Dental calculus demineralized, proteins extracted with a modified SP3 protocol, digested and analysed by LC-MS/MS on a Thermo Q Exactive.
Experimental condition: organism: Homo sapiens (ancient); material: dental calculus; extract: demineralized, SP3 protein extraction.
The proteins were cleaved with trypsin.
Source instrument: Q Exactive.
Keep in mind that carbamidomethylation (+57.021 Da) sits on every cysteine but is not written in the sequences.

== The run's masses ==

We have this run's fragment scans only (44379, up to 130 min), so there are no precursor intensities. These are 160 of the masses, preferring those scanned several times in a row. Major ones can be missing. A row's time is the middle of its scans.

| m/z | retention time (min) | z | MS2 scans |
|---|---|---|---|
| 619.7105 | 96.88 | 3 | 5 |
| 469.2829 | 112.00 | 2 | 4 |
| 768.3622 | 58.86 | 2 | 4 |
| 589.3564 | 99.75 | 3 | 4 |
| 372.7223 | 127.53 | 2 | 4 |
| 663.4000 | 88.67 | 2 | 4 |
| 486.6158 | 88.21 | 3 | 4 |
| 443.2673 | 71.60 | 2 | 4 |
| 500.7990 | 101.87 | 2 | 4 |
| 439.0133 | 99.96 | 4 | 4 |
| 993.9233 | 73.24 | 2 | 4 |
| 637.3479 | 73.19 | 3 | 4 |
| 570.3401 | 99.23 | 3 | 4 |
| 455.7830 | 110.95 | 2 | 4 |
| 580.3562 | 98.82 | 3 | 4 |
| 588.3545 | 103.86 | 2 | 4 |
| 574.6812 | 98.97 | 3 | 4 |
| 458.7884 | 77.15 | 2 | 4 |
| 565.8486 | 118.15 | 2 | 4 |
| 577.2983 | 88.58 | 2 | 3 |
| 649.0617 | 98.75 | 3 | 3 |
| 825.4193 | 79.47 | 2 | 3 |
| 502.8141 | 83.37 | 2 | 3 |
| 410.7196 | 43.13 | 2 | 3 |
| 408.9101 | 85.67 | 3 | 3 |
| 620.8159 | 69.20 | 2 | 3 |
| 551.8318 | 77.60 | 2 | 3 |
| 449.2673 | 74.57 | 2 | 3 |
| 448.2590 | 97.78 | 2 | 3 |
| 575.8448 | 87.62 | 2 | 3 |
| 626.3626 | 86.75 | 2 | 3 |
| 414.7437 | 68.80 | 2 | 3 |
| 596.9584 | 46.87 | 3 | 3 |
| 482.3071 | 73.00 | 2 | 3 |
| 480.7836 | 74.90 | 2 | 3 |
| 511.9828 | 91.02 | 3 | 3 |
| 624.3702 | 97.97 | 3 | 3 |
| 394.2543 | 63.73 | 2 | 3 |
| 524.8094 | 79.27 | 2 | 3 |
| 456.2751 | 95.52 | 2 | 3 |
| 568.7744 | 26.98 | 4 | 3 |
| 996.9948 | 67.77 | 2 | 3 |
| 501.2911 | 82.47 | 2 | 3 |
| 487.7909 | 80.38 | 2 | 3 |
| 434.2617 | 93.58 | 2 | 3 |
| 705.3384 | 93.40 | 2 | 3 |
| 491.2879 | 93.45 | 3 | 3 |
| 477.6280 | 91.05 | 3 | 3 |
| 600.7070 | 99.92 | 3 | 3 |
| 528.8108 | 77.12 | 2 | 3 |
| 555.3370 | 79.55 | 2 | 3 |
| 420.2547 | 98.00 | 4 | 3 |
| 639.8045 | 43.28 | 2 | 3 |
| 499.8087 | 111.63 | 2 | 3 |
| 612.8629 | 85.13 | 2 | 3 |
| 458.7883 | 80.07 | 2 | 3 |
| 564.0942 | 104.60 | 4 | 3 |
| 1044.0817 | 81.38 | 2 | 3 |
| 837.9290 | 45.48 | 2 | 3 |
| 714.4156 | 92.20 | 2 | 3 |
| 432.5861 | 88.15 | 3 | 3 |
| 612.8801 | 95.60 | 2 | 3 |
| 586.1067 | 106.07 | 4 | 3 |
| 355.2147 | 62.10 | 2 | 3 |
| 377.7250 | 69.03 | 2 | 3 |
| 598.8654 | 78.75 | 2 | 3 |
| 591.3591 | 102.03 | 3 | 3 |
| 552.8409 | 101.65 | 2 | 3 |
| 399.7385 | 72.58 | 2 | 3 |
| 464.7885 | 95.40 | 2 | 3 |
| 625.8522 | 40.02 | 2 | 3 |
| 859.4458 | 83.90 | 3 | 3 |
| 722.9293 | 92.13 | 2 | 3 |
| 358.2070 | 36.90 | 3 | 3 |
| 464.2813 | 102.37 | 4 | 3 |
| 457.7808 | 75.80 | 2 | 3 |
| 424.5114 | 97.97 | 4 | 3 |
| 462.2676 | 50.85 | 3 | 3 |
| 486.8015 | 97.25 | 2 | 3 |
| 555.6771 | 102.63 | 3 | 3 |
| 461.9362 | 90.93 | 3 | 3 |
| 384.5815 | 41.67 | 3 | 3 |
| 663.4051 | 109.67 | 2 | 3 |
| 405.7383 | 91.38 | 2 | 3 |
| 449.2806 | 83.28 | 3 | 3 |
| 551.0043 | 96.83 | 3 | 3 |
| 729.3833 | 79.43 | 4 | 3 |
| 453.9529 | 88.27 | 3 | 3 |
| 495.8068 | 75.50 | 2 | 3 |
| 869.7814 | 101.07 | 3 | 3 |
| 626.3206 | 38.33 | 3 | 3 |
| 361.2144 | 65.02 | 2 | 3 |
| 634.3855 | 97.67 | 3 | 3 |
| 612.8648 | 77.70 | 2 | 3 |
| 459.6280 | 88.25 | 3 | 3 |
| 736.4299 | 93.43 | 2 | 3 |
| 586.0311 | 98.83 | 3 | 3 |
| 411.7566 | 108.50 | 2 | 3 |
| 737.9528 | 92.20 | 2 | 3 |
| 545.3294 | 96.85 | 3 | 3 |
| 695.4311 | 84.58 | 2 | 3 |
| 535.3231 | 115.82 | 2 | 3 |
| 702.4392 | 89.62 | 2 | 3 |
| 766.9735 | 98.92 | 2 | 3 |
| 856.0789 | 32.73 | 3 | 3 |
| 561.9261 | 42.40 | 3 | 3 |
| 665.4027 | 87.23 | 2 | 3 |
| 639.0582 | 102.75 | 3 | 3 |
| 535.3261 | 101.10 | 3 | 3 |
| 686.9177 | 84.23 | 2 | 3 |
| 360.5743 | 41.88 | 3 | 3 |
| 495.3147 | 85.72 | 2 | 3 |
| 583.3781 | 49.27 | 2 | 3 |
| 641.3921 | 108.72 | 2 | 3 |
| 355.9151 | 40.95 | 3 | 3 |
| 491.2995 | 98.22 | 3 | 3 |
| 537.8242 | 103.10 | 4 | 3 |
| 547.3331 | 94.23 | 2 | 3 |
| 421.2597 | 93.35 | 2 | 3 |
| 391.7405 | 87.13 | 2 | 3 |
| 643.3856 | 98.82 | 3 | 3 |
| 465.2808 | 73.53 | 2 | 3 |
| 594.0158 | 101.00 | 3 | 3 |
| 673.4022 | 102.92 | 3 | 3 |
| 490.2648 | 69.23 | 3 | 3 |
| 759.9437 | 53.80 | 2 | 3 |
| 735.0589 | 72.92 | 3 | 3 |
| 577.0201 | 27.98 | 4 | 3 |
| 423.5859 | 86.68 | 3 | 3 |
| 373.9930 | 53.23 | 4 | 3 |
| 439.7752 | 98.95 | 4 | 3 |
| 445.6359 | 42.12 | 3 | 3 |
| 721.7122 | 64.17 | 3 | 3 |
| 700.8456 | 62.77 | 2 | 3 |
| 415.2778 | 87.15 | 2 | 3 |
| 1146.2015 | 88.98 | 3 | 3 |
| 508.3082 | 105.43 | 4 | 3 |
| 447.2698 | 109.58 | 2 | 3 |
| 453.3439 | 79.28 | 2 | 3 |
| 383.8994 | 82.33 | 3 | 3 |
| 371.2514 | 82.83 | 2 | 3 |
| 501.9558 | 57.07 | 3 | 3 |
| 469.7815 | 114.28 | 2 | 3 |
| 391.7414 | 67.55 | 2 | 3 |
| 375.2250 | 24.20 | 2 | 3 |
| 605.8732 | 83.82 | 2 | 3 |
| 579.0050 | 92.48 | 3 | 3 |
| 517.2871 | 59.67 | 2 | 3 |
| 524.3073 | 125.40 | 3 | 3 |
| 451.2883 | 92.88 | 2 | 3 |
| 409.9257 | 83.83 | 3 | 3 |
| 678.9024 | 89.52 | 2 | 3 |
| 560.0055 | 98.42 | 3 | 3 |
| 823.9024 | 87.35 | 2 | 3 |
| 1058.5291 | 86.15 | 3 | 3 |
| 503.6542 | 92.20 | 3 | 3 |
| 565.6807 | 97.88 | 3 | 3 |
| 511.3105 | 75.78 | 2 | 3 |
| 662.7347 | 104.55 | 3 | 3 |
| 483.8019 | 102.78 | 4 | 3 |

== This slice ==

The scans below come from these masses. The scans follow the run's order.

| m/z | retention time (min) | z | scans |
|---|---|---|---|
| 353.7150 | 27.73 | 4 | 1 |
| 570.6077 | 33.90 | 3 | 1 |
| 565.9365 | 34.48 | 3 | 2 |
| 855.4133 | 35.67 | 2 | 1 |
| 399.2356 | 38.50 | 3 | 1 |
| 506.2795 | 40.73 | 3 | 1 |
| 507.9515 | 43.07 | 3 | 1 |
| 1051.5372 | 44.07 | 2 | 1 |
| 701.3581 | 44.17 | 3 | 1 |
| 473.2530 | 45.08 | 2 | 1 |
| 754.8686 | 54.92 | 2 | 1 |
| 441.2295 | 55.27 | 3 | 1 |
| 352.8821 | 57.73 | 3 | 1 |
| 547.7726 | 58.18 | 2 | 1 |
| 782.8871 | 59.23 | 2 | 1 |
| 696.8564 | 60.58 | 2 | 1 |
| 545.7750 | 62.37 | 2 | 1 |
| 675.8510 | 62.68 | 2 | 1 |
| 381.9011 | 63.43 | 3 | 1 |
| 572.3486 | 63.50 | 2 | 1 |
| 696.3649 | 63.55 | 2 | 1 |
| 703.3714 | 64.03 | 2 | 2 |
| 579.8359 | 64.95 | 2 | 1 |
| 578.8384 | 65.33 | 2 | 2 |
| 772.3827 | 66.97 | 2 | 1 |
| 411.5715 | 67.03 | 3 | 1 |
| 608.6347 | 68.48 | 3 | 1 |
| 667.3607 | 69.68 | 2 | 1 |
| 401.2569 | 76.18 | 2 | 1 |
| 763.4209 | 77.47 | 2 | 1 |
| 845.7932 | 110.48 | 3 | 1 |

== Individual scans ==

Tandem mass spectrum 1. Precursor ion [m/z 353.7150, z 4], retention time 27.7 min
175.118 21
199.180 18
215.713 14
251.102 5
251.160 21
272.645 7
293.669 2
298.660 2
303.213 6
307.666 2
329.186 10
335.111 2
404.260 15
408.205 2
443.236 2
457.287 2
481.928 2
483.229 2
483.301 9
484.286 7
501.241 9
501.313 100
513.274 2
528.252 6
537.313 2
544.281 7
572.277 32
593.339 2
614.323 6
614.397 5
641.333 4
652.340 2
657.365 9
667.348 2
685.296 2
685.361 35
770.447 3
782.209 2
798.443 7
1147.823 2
Ions assigned: 501.31: y4, 175.12: y1, 251.16: y4++, 199.18: a2, 404.26: y3, 483.30: y4-H2O, 501.24: internal ERNT, 798.44: b7, 484.29: y4-NH3, 303.21: y2, 614.40: y5, 770.45: a7, 513.27: internal IERN, 593.34: y10++, 443.24: internal RNTA
Candidate sequences:
#1 LIERNTAIPTKR | very strong

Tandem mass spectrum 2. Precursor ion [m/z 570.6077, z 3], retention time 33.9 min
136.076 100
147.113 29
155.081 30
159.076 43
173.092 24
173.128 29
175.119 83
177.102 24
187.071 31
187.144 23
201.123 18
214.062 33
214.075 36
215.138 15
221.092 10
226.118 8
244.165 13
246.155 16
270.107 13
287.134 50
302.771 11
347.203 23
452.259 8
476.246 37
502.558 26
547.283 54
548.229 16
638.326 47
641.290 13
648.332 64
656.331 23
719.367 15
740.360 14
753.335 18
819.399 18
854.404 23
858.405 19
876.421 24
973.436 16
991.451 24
Ions assigned: -
Candidate sequences: unknown

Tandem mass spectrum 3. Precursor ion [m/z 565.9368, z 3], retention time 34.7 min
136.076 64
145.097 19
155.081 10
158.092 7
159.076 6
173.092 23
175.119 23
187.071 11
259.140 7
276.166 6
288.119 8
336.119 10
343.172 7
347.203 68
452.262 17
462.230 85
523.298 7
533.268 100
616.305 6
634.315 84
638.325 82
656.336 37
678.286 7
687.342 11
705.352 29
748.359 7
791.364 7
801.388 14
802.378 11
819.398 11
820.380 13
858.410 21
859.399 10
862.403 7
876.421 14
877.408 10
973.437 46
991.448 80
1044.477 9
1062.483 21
Ions assigned: 533.27: y5, 462.23: y4, 634.32: y6, 638.33: b6-H2O, 991.45: b9, 347.20: y3, 136.08: imm(Y), 973.44: b9-H2O, 656.34: b6, 705.35: y7, 175.12: y1, 173.09: a2, 1062.48: b10, 858.41: b8-H2O, 452.26: b4-H2O, 876.42: b8, 801.39: b7-H2O, 820.38: y8, 687.34: y7-H2O, 819.40: b7, 802.38: b7-NH3, 187.07: internal AD, 877.41: y9, 336.12: internal DYG, 859.40: b8-NH3, 1044.48: b10-H2O, 288.12: internal DAT, 259.14: y2-NH3, 523.30: b5-H2O, 748.36: y14++, 343.17: internal RAD, 158.09: y1-NH3, 159.08: internal AD-CO, 616.31: y6-H2O, 276.17: y2
Candidate sequences:
#1 EALRADYGDATADATR | very strong

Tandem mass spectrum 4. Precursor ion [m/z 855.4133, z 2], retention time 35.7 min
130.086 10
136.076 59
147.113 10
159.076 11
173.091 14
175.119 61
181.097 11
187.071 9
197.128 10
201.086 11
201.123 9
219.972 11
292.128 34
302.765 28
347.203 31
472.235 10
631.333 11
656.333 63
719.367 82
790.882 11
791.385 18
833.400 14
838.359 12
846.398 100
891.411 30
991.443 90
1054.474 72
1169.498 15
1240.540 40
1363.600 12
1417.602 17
Ions assigned: -
Candidate sequences: unknown

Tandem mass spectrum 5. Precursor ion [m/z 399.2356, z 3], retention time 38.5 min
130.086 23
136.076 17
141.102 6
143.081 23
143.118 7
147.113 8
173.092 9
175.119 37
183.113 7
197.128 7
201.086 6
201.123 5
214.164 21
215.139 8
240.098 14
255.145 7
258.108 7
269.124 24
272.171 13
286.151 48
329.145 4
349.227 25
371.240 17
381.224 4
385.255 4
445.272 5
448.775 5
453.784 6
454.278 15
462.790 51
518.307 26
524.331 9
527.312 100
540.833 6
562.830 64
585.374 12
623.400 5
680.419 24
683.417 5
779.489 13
Ions assigned: 527.31: y9++, 562.83: y10++, 462.79: y8++, 175.12: y1, 518.31: y9-H2O++, 349.23: y6++, 680.42: y6-NH3, 143.08: b2, 454.28: y8-NH3++, 240.10: internal EQ-H2O, 272.17: y2, 779.49: y7-NH3, 524.33: y4-NH3, 173.09: internal AE-CO, 258.11: internal EQ, 255.15: y2-NH3, 201.09: internal AE, 623.40: y5-NH3, 385.26: y3, 329.15: internal AEQ
Candidate sequences:
#1 AAEQVGVRIPR | very strong

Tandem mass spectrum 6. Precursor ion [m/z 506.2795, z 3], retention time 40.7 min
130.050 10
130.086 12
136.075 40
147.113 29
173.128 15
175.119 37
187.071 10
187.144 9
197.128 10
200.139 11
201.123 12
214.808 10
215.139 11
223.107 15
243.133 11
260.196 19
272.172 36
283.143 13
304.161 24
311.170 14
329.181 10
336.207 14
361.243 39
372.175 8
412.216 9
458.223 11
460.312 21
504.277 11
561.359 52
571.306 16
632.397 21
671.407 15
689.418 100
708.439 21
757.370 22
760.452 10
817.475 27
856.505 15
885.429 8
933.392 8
Ions assigned: 689.42: y7, 561.36: y5, 361.24: y3, 147.11: y1, 817.48: y9, 757.37: b7, 632.40: y6, 460.31: y4, 260.20: y2, 571.31: b5, 671.41: y7-H2O, 173.13: internal TV-CO, 311.17: b3-H2O, 336.21: y7-H2O++, 130.09: y1-NH3, 201.12: internal TV, 200.14: b2, 458.22: b4, 243.13: internal Q(deam)L, 215.14: internal TL, 329.18: b3, 197.13: internal TL-H2O, 760.45: y8, 187.07: internal EG, 187.14: internal TL-CO, 885.43: b9, 372.18: internal EQ(deam)L
Candidate sequences:
#1 AKEQ(deam)LEGAGATVTLK | very strong

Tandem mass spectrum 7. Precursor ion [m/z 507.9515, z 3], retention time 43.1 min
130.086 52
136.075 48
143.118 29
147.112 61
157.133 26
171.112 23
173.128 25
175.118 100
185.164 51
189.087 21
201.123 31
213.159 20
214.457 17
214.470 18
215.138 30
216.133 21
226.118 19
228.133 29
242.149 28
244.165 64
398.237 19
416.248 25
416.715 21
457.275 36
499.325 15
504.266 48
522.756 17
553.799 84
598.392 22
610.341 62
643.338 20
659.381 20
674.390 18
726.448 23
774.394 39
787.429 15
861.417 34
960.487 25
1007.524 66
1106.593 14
Ions assigned: 553.80: y10++, 1007.52: y9, 610.34: y11++, 147.11: y1, 130.09: y1-NH3, 504.27: y9++, 416.25: b4, 416.72: y7-NH3++, 398.24: b4-H2O, 674.39: y12++, 787.43: b8, 1106.59: y10
Candidate sequences:
#1 SSKLVSANRLFGDK | strong

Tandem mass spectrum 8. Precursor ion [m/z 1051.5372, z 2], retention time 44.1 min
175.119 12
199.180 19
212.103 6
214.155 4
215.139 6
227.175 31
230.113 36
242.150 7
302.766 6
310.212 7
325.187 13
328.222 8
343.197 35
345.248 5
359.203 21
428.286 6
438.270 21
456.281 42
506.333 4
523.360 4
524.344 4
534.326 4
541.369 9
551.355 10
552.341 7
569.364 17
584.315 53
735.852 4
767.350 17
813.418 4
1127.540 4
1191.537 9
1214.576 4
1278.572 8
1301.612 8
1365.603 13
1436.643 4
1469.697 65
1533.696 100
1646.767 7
Ions assigned: 1533.70: y15, 1469.70: y15-CH4SO, 584.32: y5, 456.28: b4, 230.11: internal TQ, 343.20: internal LTQ, 227.18: b2, 359.20: y3, 438.27: b4-H2O, 199.18: a2, 767.35: y15++, 569.36: b5, 325.19: internal LTQ-H2O, 1365.60: y13, 175.12: y1, 551.36: b5-H2O, 1191.54: y11, 541.37: a5, 328.22: b3, 1301.61: y13-CH4SO, 1278.57: y12, 310.21: b3-H2O, 1646.77: y16, 242.15: internal QL, 552.34: b5-NH3, 428.29: a4, 215.14: internal LT, 212.10: internal TQ-H2O, 1127.54: y11-CH4SO, 1214.58: y12-CH4SO, 1436.64: y14, 813.42: y7, 214.16: internal QL-CO
Candidate sequences:
#1 ILTQLPASSGSSM(ox)TQPQPSR | very strong

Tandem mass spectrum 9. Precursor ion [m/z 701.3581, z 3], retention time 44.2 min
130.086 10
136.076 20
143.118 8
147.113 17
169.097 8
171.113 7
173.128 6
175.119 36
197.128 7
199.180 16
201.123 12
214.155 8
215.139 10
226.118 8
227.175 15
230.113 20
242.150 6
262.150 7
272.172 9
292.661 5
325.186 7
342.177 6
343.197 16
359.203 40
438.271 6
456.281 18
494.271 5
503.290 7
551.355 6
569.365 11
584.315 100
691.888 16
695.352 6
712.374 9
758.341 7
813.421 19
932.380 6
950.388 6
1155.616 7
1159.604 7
Same neutral mass as scan 8, at another charge and at about the same time. The peaks in common include that scan's b2, b4, b5, y1, y3, y5 and y7.
Ions assigned: 584.32: y5, 359.20: y3, 175.12: y1, 230.11: internal TQ, 813.42: y7, 456.28: b4, 343.20: internal LTQ, 199.18: a2, 227.18: b2, 569.37: b5, 215.14: internal LT, 712.37: y6, 169.10: internal PA, 226.12: internal QP, 214.16: internal QL-CO, 197.13: internal LT-H2O, 325.19: internal LTQ-H2O, 758.34: y15-H2O++, 262.15: y2, 551.36: b5-H2O, 438.27: b4-H2O, 342.18: y3-NH3, 242.15: internal QL, 695.35: prec-H2O+++, 292.66: y5++
Candidate sequences:
#1 ILTQLPASSGSSM(ox)TQPQPSR | strong

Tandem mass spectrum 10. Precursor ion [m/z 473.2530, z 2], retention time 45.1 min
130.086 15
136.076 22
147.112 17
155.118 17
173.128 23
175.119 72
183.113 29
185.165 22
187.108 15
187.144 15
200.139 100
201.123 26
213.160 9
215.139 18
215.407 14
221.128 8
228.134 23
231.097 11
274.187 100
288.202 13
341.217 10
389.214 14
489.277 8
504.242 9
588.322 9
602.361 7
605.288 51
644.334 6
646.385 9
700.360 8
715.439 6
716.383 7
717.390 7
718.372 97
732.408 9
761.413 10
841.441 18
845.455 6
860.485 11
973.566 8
Ions assigned: 274.19: y2, 200.14: a2, 718.37: y6, 175.12: y1, 605.29: y5, 228.13: b2, 215.14: internal LT, 187.14: internal LT-CO, 389.21: y3, 341.22: b3, 504.24: y4, 700.36: y6-H2O
Candidate sequences:
#1 NLLTDDVR | very strong

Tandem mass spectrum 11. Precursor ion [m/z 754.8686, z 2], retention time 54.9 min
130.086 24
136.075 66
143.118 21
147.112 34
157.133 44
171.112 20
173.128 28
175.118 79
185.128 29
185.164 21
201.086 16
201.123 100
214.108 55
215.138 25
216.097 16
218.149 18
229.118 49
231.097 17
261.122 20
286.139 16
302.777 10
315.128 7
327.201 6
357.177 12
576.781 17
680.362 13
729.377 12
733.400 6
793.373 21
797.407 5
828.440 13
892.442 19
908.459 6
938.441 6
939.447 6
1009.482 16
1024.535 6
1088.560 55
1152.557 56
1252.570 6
Ions assigned: 201.12: a2, 136.08: imm(Y), 1152.56: y10, 1088.56: y10-CH4SO, 229.12: b2, 147.11: y1, 130.09: y1-NH3, 793.37: y7, 261.12: internal PY, 892.44: y8, 218.15: y2, 576.78: y10++, 201.09: internal EA, 828.44: y8-CH4SO, 729.38: y7-CH4SO, 357.18: b3
Candidate sequences:
#1 DLQPYVGM(ox)ELEAK | strong

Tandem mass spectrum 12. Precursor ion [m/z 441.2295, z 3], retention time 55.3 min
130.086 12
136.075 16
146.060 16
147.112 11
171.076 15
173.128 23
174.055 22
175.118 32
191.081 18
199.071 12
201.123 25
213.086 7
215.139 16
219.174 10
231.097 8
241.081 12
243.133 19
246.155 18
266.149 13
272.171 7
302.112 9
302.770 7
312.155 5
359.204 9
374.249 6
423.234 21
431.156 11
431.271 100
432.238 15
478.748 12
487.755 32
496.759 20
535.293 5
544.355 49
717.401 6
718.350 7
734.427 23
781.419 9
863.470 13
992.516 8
Ions assigned: 431.27: y4, 544.36: y5, 487.76: y8-H2O++, 175.12: y1, 201.12: internal SL, 734.43: y6, 173.13: internal SL-CO, 423.23: y7-H2O++, 496.76: y8++, 243.13: internal LE, 246.16: y2, 215.14: internal LE-CO, 432.24: y7++, 863.47: y7, 199.07: b2-H2O, 359.20: y6-NH3++, 992.52: y8, 717.40: y6-NH3, 374.25: y3, 312.16: b3-H2O
Candidate sequences:
#1 ESLEEW(kyn)IGKAR | strong

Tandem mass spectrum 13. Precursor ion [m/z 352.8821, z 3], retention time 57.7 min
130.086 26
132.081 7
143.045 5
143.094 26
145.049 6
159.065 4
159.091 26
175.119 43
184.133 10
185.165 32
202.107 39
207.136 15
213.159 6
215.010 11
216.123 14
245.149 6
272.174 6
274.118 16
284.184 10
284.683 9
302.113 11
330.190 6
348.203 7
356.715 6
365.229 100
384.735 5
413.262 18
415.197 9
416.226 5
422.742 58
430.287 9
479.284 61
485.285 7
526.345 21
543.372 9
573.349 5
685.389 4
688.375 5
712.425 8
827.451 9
Ions assigned: 365.23: y5++, 479.28: y7++, 422.74: y6++, 175.12: y1, 185.17: a2, 159.09: imm(W), 526.35: y4-NH3, 413.26: y3-NH3, 274.12: internal DW-CO, 207.14: y3-NH3++, 302.11: internal DW, 430.29: y3, 543.37: y4, 827.45: y6-NH3, 415.20: internal LDW, 712.43: y5-NH3, 356.72: y5-NH3++, 213.16: b2
Candidate sequences:
#1 VLDWIVRR | very strong

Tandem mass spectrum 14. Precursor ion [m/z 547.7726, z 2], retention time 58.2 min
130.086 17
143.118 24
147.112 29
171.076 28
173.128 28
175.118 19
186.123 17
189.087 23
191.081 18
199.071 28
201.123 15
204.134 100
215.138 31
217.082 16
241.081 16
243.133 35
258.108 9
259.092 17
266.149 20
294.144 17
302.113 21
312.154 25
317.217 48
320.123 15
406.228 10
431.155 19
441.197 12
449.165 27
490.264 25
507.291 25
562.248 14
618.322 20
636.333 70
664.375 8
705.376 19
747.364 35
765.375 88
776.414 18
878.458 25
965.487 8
Compared with scan 12, this peptide measures about 227.14 Da lighter. Moved by the same mass: scan 12's y3 to 147.11 (y1 here), y4 to 204.13 (y2 here), y5 to 317.22 (y3 here), y6 to 507.29 (y4 here), y7 to 636.33 (y5 here).
Ions assigned: 204.13: y2, 765.38: y6, 636.33: y5, 317.22: y3, 747.36: y6-H2O, 243.13: internal LE, 215.14: internal LE-CO, 147.11: y1, 199.07: b2-H2O, 173.13: internal SL-CO, 449.17: internal EEW(kyn), 507.29: y4, 878.46: y7, 312.15: b3-H2O, 490.26: y4-NH3, 189.09: a2, 302.11: internal EW(kyn)-H2O, 618.32: y5-H2O, 431.16: internal EEW(kyn)-H2O, 130.09: y1-NH3, 186.12: y2-H2O, 259.09: internal EE, 241.08: internal EE-H2O, 217.08: b2, 320.12: internal EW(kyn), 201.12: internal SL, 562.25: internal LEEW(kyn), 441.20: b4-H2O, 965.49: y8
Candidate sequences:
#1 ESLEEW(kyn)IGK | strong

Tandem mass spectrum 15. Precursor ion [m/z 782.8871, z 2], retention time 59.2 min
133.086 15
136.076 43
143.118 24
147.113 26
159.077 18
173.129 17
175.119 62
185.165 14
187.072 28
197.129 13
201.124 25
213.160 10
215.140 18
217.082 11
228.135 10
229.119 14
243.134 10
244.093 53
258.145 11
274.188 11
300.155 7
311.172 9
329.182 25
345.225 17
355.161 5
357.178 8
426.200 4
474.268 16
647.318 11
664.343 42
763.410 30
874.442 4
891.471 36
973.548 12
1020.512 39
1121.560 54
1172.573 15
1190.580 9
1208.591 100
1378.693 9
Ions assigned: 1208.59: y10, 175.12: y1, 1121.56: y9, 244.09: b3, 664.34: y5, 1020.51: y8, 891.47: y7, 763.41: y6, 187.07: b2, 329.18: a4, 201.12: internal LS, 159.08: a2, 173.13: internal LS-CO, 345.23: y3, 474.27: y4, 647.32: y5-NH3, 274.19: y2, 258.15: internal GLS, 228.14: internal QV, 1190.58: y10-H2O, 1378.69: y12, 357.18: b4, 300.16: internal EGL, 426.20: b5-H2O, 874.44: y7-NH3
Candidate sequences:
#1 GEGLSTEQVW(kyn)EAVR | strong

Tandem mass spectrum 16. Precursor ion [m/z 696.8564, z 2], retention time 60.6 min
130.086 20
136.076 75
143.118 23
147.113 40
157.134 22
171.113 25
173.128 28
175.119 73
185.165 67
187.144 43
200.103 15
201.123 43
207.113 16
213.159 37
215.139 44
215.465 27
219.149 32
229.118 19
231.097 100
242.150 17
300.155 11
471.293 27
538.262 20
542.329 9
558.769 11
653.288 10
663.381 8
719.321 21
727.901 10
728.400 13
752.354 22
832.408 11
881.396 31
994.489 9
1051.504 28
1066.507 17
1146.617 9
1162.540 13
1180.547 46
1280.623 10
Ions assigned: 175.12: y1, 185.17: a2, 1180.55: y10, 213.16: b2, 881.40: y7, 1051.50: y9, 752.35: y6, 1162.54: y10-H2O, 300.16: internal Q(deam)GL, 994.49: y8
Candidate sequences:
#1 IVQ(deam)GLEIDDFSR | very strong

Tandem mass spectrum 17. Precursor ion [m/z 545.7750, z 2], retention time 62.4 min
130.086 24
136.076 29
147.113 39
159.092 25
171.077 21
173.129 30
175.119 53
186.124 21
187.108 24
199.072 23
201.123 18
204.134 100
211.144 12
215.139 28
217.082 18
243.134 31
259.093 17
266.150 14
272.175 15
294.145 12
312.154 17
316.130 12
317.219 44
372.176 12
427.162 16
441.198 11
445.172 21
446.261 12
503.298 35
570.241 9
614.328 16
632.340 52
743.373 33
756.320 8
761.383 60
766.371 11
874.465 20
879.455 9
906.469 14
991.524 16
Relative to scan 14, this peptide measures about 4.00 Da lighter. Shared peaks include scan 14's b2, y1, y2 and y3. Moved by the same mass: that scan's y4 to 503.30, y5 to 632.34, y6 to 761.38, y7 to 874.47.
Ions assigned: 204.13: y2, 761.38: y6, 632.34: y5, 317.22: y3, 147.11: y1, 503.30: y4, 743.37: y6-H2O, 243.13: internal LE, 173.13: internal SL-CO, 215.14: internal LE-CO, 159.09: imm(W), 187.11: y2-NH3, 130.09: y1-NH3, 199.07: b2-H2O, 186.12: y2-H2O, 445.17: internal EEW, 874.47: y7, 217.08: b2, 201.12: internal SL, 259.09: internal EE, 312.15: b3-H2O, 614.33: y5-H2O, 427.16: internal EEW-H2O, 372.18: internal LEE, 316.13: internal EW, 441.20: b4-H2O, 570.24: b5-H2O, 756.32: b6-H2O
Candidate sequences:
#1 ESLEEWIGK | very strong

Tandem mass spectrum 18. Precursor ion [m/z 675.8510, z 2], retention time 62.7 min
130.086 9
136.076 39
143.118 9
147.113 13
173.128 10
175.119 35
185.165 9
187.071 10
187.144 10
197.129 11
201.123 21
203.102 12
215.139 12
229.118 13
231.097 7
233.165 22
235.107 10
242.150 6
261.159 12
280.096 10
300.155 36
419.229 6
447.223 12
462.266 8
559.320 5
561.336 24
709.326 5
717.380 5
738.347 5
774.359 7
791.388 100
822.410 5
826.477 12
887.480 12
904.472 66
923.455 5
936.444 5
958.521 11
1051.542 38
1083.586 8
Ions assigned: 791.39: y7, 904.47: y8, 1051.54: y9, 300.16: b3, 175.12: y1, 561.34: y5, 233.17: internal IF-CO, 201.12: internal VT, 229.12: internal DI, 261.16: internal IF, 447.22: b4, 173.13: internal VT-CO, 187.07: b2, 462.27: y4, 774.36: y7-NH3, 419.23: a4
Candidate sequences:
#1 ADIFLDDVTVSR | very strong

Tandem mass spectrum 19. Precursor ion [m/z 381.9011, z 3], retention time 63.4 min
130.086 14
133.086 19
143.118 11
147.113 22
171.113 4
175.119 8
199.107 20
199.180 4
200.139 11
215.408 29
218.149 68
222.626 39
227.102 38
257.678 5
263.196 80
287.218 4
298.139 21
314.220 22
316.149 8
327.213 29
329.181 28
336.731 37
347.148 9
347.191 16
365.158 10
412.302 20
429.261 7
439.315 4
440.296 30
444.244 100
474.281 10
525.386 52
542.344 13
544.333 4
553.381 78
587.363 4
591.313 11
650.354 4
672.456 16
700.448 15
Ions assigned: 444.24: y4, 553.38: b5, 218.15: y2, 525.39: a5, 222.63: y4++, 227.10: internal PE, 440.30: b4, 327.21: b3, 329.18: y3-H2O, 147.11: y1, 298.14: internal PEA, 412.30: a4, 199.11: internal PE-CO, 347.19: y3, 672.46: a6, 700.45: b6, 130.09: y1-NH3, 143.12: a2, 200.14: y2-H2O, 591.31: y5, 171.11: b2
Candidate sequences:
#1 GLRLLFPEAK | very strong

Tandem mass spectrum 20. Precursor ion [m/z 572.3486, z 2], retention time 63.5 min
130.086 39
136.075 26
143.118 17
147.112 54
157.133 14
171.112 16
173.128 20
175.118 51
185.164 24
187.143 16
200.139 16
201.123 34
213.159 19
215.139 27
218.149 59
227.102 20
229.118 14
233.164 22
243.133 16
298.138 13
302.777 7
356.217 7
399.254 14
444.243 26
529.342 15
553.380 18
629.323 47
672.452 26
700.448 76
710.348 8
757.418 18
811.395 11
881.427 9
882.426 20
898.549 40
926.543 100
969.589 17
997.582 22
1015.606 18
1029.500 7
The same neutral mass as scan 19, in a different charge state and at about the same time. Recurring here: scan 19's b2, b5, b6, y1, y2 and y4.
Ions assigned: 926.54: b8, 700.45: b6, 218.15: y2, 147.11: y1, 898.55: a8, 130.09: y1-NH3, 201.12: y2-NH3, 444.24: y4, 672.45: a6, 997.58: b9, 227.10: internal PE, 553.38: b5, 143.12: a2, 969.59: a9, 171.11: b2, 200.14: y2-H2O, 399.25: b7++, 298.14: internal PEA
Candidate sequences:
#1 GLRLLFPEAK | very strong

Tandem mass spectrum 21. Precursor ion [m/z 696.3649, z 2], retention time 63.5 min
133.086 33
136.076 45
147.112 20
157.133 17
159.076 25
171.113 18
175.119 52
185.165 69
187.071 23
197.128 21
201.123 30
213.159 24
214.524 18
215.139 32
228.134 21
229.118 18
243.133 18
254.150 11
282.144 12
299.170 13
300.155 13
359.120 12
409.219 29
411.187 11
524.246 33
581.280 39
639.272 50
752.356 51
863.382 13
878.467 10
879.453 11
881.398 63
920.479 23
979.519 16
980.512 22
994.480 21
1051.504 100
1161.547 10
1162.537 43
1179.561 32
Against scan 16, this peptide measures about 0.98 Da lighter. The peaks in common include scan 16's b2, y1, y6, y7, y8 and y9. Shifted by that mass: scan 16's y10 to 1179.56.
Ions assigned: 1051.50: y9, 185.17: a2, 881.40: y7, 175.12: y1, 752.36: y6, 639.27: y5, 1162.54: y10-NH3, 581.28: y10-H2O++, 524.25: y4, 215.14: internal LE-CO, 1179.56: y10, 201.12: internal ID-CO, 409.22: y3, 213.16: b2, 994.48: y8, 228.13: internal VQ, 171.11: internal GL, 229.12: internal ID, 243.13: internal LE, 863.38: y7-H2O, 299.17: internal QGL, 300.16: internal GLE, 282.14: internal GLE-H2O, 1161.55: y10-H2O
Candidate sequences:
#1 IVQGLEIDDFSR | very strong

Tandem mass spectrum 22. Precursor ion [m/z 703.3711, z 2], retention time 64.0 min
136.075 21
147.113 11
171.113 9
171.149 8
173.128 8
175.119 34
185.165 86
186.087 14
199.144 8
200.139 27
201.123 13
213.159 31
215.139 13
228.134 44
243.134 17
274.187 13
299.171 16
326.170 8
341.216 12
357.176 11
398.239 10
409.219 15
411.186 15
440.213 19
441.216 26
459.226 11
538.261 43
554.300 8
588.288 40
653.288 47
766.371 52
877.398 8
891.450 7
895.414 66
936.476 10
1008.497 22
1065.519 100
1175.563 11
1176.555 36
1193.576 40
Ions assigned: -
Candidate sequences: unassigned

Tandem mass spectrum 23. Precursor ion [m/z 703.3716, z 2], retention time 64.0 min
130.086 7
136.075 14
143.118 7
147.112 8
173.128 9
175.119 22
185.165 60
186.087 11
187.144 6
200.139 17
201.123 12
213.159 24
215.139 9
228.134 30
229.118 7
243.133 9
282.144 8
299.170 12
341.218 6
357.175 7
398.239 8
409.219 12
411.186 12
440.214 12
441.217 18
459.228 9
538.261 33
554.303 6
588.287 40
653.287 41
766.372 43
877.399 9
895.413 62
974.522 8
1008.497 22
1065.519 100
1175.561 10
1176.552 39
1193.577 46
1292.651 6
Ions assigned: -
Candidate sequences: unassigned

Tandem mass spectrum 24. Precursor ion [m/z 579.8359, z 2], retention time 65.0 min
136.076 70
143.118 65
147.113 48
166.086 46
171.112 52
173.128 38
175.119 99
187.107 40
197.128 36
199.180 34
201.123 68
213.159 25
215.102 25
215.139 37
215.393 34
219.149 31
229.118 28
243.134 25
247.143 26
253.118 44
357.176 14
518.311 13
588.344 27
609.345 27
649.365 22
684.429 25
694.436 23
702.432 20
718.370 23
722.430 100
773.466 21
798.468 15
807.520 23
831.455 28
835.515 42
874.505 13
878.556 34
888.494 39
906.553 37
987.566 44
Ions assigned: 175.12: y1, 143.12: a2, 171.11: b2, 588.34: y6
Candidate sequences:
#1 AVVDALATLGAR at M+2 | very weak
#2 AADKGIKWAAK | very weak
More than one peptide fits the precursor and some of the fragments.

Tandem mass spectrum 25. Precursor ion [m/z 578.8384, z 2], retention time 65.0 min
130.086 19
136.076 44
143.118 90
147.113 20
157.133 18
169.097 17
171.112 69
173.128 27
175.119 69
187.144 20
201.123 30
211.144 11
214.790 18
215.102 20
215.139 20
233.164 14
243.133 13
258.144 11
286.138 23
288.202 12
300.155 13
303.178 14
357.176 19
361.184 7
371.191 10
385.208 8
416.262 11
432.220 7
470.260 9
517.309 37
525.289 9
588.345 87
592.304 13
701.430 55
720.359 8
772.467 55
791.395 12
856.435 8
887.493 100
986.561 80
Ions assigned: 887.49: y9, 143.12: a2, 588.35: y6, 986.56: y10, 171.11: b2, 175.12: y1, 701.43: y7, 772.47: y8, 517.31: y5, 286.14: internal VDA, 215.14: internal TL, 187.14: internal TL-CO, 215.10: internal VD, 303.18: y3, 300.16: internal DAL, 416.26: y4, 371.19: internal DALA, 385.21: b4
Candidate sequences:
#1 AVVDALATLGAR | very strong

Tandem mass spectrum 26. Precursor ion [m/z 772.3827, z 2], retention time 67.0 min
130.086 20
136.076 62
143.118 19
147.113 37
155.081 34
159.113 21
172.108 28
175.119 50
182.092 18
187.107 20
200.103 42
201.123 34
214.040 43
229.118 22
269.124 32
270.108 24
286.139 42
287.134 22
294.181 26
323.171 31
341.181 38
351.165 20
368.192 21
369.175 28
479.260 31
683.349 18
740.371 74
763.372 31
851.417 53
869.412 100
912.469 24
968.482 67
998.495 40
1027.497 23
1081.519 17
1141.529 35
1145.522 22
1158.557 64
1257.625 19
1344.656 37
Ions assigned: 286.14: b3, 998.50: y9, 147.11: y1, 201.12: a2, 763.37: prec-H2O++, 1145.52: y10, 229.12: b2, 130.09: y1-NH3
Candidate sequences:
#1 IDGLM(ox)FSCTSLGVK | strong

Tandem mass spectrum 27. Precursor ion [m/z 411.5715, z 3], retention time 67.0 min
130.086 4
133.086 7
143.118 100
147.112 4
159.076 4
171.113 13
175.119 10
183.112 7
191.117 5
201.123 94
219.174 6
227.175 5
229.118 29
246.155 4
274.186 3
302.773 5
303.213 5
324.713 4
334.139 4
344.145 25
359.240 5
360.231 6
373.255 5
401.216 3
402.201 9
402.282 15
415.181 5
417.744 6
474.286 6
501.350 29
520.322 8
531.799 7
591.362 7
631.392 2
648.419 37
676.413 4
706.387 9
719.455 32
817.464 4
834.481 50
Ions assigned: 143.12: a2, 201.12: internal LD-CO, 834.48: y7, 648.42: y5, 719.46: y6, 229.12: internal LD, 501.35: y4, 344.15: internal DLD, 402.28: y3, 171.11: b2, 531.80: y9++, 417.74: y7++, 360.23: y6++, 474.29: y8++, 415.18: internal DLDA, 303.21: y2, 147.11: y1, 130.09: y1-NH3, 324.71: y5++, 334.14: internal DAF, 631.39: y5-NH3
Candidate sequences:
#1 GLDLDAFVVRK | very strong

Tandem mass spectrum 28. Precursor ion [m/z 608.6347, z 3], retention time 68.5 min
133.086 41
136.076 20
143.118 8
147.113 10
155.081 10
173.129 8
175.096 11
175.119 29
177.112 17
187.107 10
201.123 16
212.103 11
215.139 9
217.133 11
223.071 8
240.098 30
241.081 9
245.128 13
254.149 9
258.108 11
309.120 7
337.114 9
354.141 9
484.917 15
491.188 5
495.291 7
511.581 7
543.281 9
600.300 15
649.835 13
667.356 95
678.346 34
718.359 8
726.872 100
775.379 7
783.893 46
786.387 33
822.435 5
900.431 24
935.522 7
Ions assigned: 726.87: y12++, 667.36: y5, 783.89: y13++, 678.35: y11++, 240.10: b2-H2O, 175.12: y1, 600.30: y9++, 484.92: y12+++, 649.84: y10++, 245.13: internal PF, 258.11: b2, 212.10: internal NP, 217.13: internal PF-CO, 155.08: internal PG, 543.28: y8++, 241.08: b2-NH3, 354.14: b3-H2O, 254.15: internal PGV, 718.36: y12-NH3++, 775.38: y13-NH3++
Candidate sequences:
#1 EQNPGVNFRDPFTFR | very strong

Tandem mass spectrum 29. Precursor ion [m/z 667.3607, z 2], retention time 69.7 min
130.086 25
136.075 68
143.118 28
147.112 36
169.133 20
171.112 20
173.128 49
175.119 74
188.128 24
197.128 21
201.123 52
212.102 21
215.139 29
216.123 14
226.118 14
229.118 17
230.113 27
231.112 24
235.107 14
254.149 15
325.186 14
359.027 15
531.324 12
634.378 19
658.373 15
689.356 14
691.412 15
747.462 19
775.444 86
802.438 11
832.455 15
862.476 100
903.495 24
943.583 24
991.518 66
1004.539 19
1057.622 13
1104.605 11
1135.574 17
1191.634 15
Ions assigned: 862.48: y8, 775.44: y7, 175.12: y1, 991.52: y9, 230.11: b3, 212.10: b3-H2O, 1191.63: y11, 325.19: b4-H2O, 531.32: y5, 1104.61: y10
Candidate sequences:
#1 AASLESPFGLVSR | very strong

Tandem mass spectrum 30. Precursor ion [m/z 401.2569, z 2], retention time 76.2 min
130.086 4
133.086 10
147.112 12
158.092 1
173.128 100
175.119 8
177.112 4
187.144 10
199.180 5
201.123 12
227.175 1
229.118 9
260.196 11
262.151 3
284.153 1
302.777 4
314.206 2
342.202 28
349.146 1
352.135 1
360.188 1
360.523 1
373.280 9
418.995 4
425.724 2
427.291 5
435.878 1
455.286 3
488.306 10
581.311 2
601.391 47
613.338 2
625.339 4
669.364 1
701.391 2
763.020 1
Ions assigned: -
Candidate sequences: not identified

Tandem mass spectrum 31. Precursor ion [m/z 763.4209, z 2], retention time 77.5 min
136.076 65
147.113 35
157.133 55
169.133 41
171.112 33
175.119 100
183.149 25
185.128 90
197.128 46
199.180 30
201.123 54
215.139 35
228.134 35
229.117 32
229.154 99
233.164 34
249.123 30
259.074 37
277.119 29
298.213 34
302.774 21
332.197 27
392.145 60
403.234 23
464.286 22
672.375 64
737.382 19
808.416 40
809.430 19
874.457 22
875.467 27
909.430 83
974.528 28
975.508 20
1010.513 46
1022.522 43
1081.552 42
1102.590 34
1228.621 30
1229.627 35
Ions assigned: 185.13: b2, 136.08: imm(Y), 157.13: a2, 201.12: y2-NH3, 1010.51: y10, 1081.55: y11, 808.42: y8, 147.11: y1, 1229.63: y12 isotope, 298.21: b3, 1228.62: y12, 332.20: internal AIF, 403.23: internal AIFA
Candidate sequences:
#1 LAIFATTGYLADAAK | strong

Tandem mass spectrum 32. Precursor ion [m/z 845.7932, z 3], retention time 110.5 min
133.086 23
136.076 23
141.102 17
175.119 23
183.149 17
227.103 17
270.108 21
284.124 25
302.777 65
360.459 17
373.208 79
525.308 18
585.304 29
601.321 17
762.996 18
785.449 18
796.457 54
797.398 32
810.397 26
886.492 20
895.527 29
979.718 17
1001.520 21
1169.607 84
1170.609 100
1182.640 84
Ions assigned: 1170.61: y11 isotope, 1182.64: b11, 1169.61: y11, 373.21: y3, 796.46: b7, 585.30: y11++, 895.53: b8, 284.12: internal PAD, 1001.52: y9, 886.49: y8, 785.45: y7, 183.15: a2, 227.10: internal PE, 601.32: y5
Candidate sequences:
#1 LPEPFVLVATDLAPADTALLDPEK | strong

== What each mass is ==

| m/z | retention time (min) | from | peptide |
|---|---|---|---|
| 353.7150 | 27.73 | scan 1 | LIERNTAIPTKR |
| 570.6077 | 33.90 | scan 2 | not assigned |
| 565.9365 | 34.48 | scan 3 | EALRADYGDATADATR |
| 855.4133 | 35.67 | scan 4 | not assigned |
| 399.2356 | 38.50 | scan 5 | AAEQVGVRIPR |
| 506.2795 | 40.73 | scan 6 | AKEQ(deam)LEGAGATVTLK |
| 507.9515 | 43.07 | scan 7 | SSKLVSANRLFGDK |
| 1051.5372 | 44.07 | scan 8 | ILTQLPASSGSSM(ox)TQPQPSR |
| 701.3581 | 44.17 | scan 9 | ILTQLPASSGSSM(ox)TQPQPSR |
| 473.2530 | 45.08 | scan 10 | NLLTDDVR |
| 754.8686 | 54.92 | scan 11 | DLQPYVGM(ox)ELEAK |
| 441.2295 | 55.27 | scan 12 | ESLEEW(kyn)IGKAR |
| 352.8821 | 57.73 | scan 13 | VLDWIVRR |
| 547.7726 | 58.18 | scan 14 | ESLEEW(kyn)IGK |
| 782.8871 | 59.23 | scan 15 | GEGLSTEQVW(kyn)EAVR |
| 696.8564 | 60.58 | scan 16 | IVQ(deam)GLEIDDFSR |
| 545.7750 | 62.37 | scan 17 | ESLEEWIGK |
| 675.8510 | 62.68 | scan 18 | ADIFLDDVTVSR |
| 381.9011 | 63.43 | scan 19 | GLRLLFPEAK |
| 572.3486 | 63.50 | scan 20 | GLRLLFPEAK |
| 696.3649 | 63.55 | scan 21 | IVQGLEIDDFSR |
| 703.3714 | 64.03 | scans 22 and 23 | not assigned |
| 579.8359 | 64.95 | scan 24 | AVVDALATLGAR at M+2 (only a guess) |
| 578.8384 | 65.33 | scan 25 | AVVDALATLGAR |
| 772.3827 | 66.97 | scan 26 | IDGLM(ox)FSCTSLGVK |
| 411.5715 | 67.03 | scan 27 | GLDLDAFVVRK |
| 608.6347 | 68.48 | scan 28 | EQNPGVNFRDPFTFR |
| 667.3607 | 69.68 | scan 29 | AASLESPFGLVSR |
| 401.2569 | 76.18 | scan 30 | not assigned |
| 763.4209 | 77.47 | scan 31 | LAIFATTGYLADAAK |
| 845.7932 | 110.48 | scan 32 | LPEPFVLVATDLAPADTALLDPEK |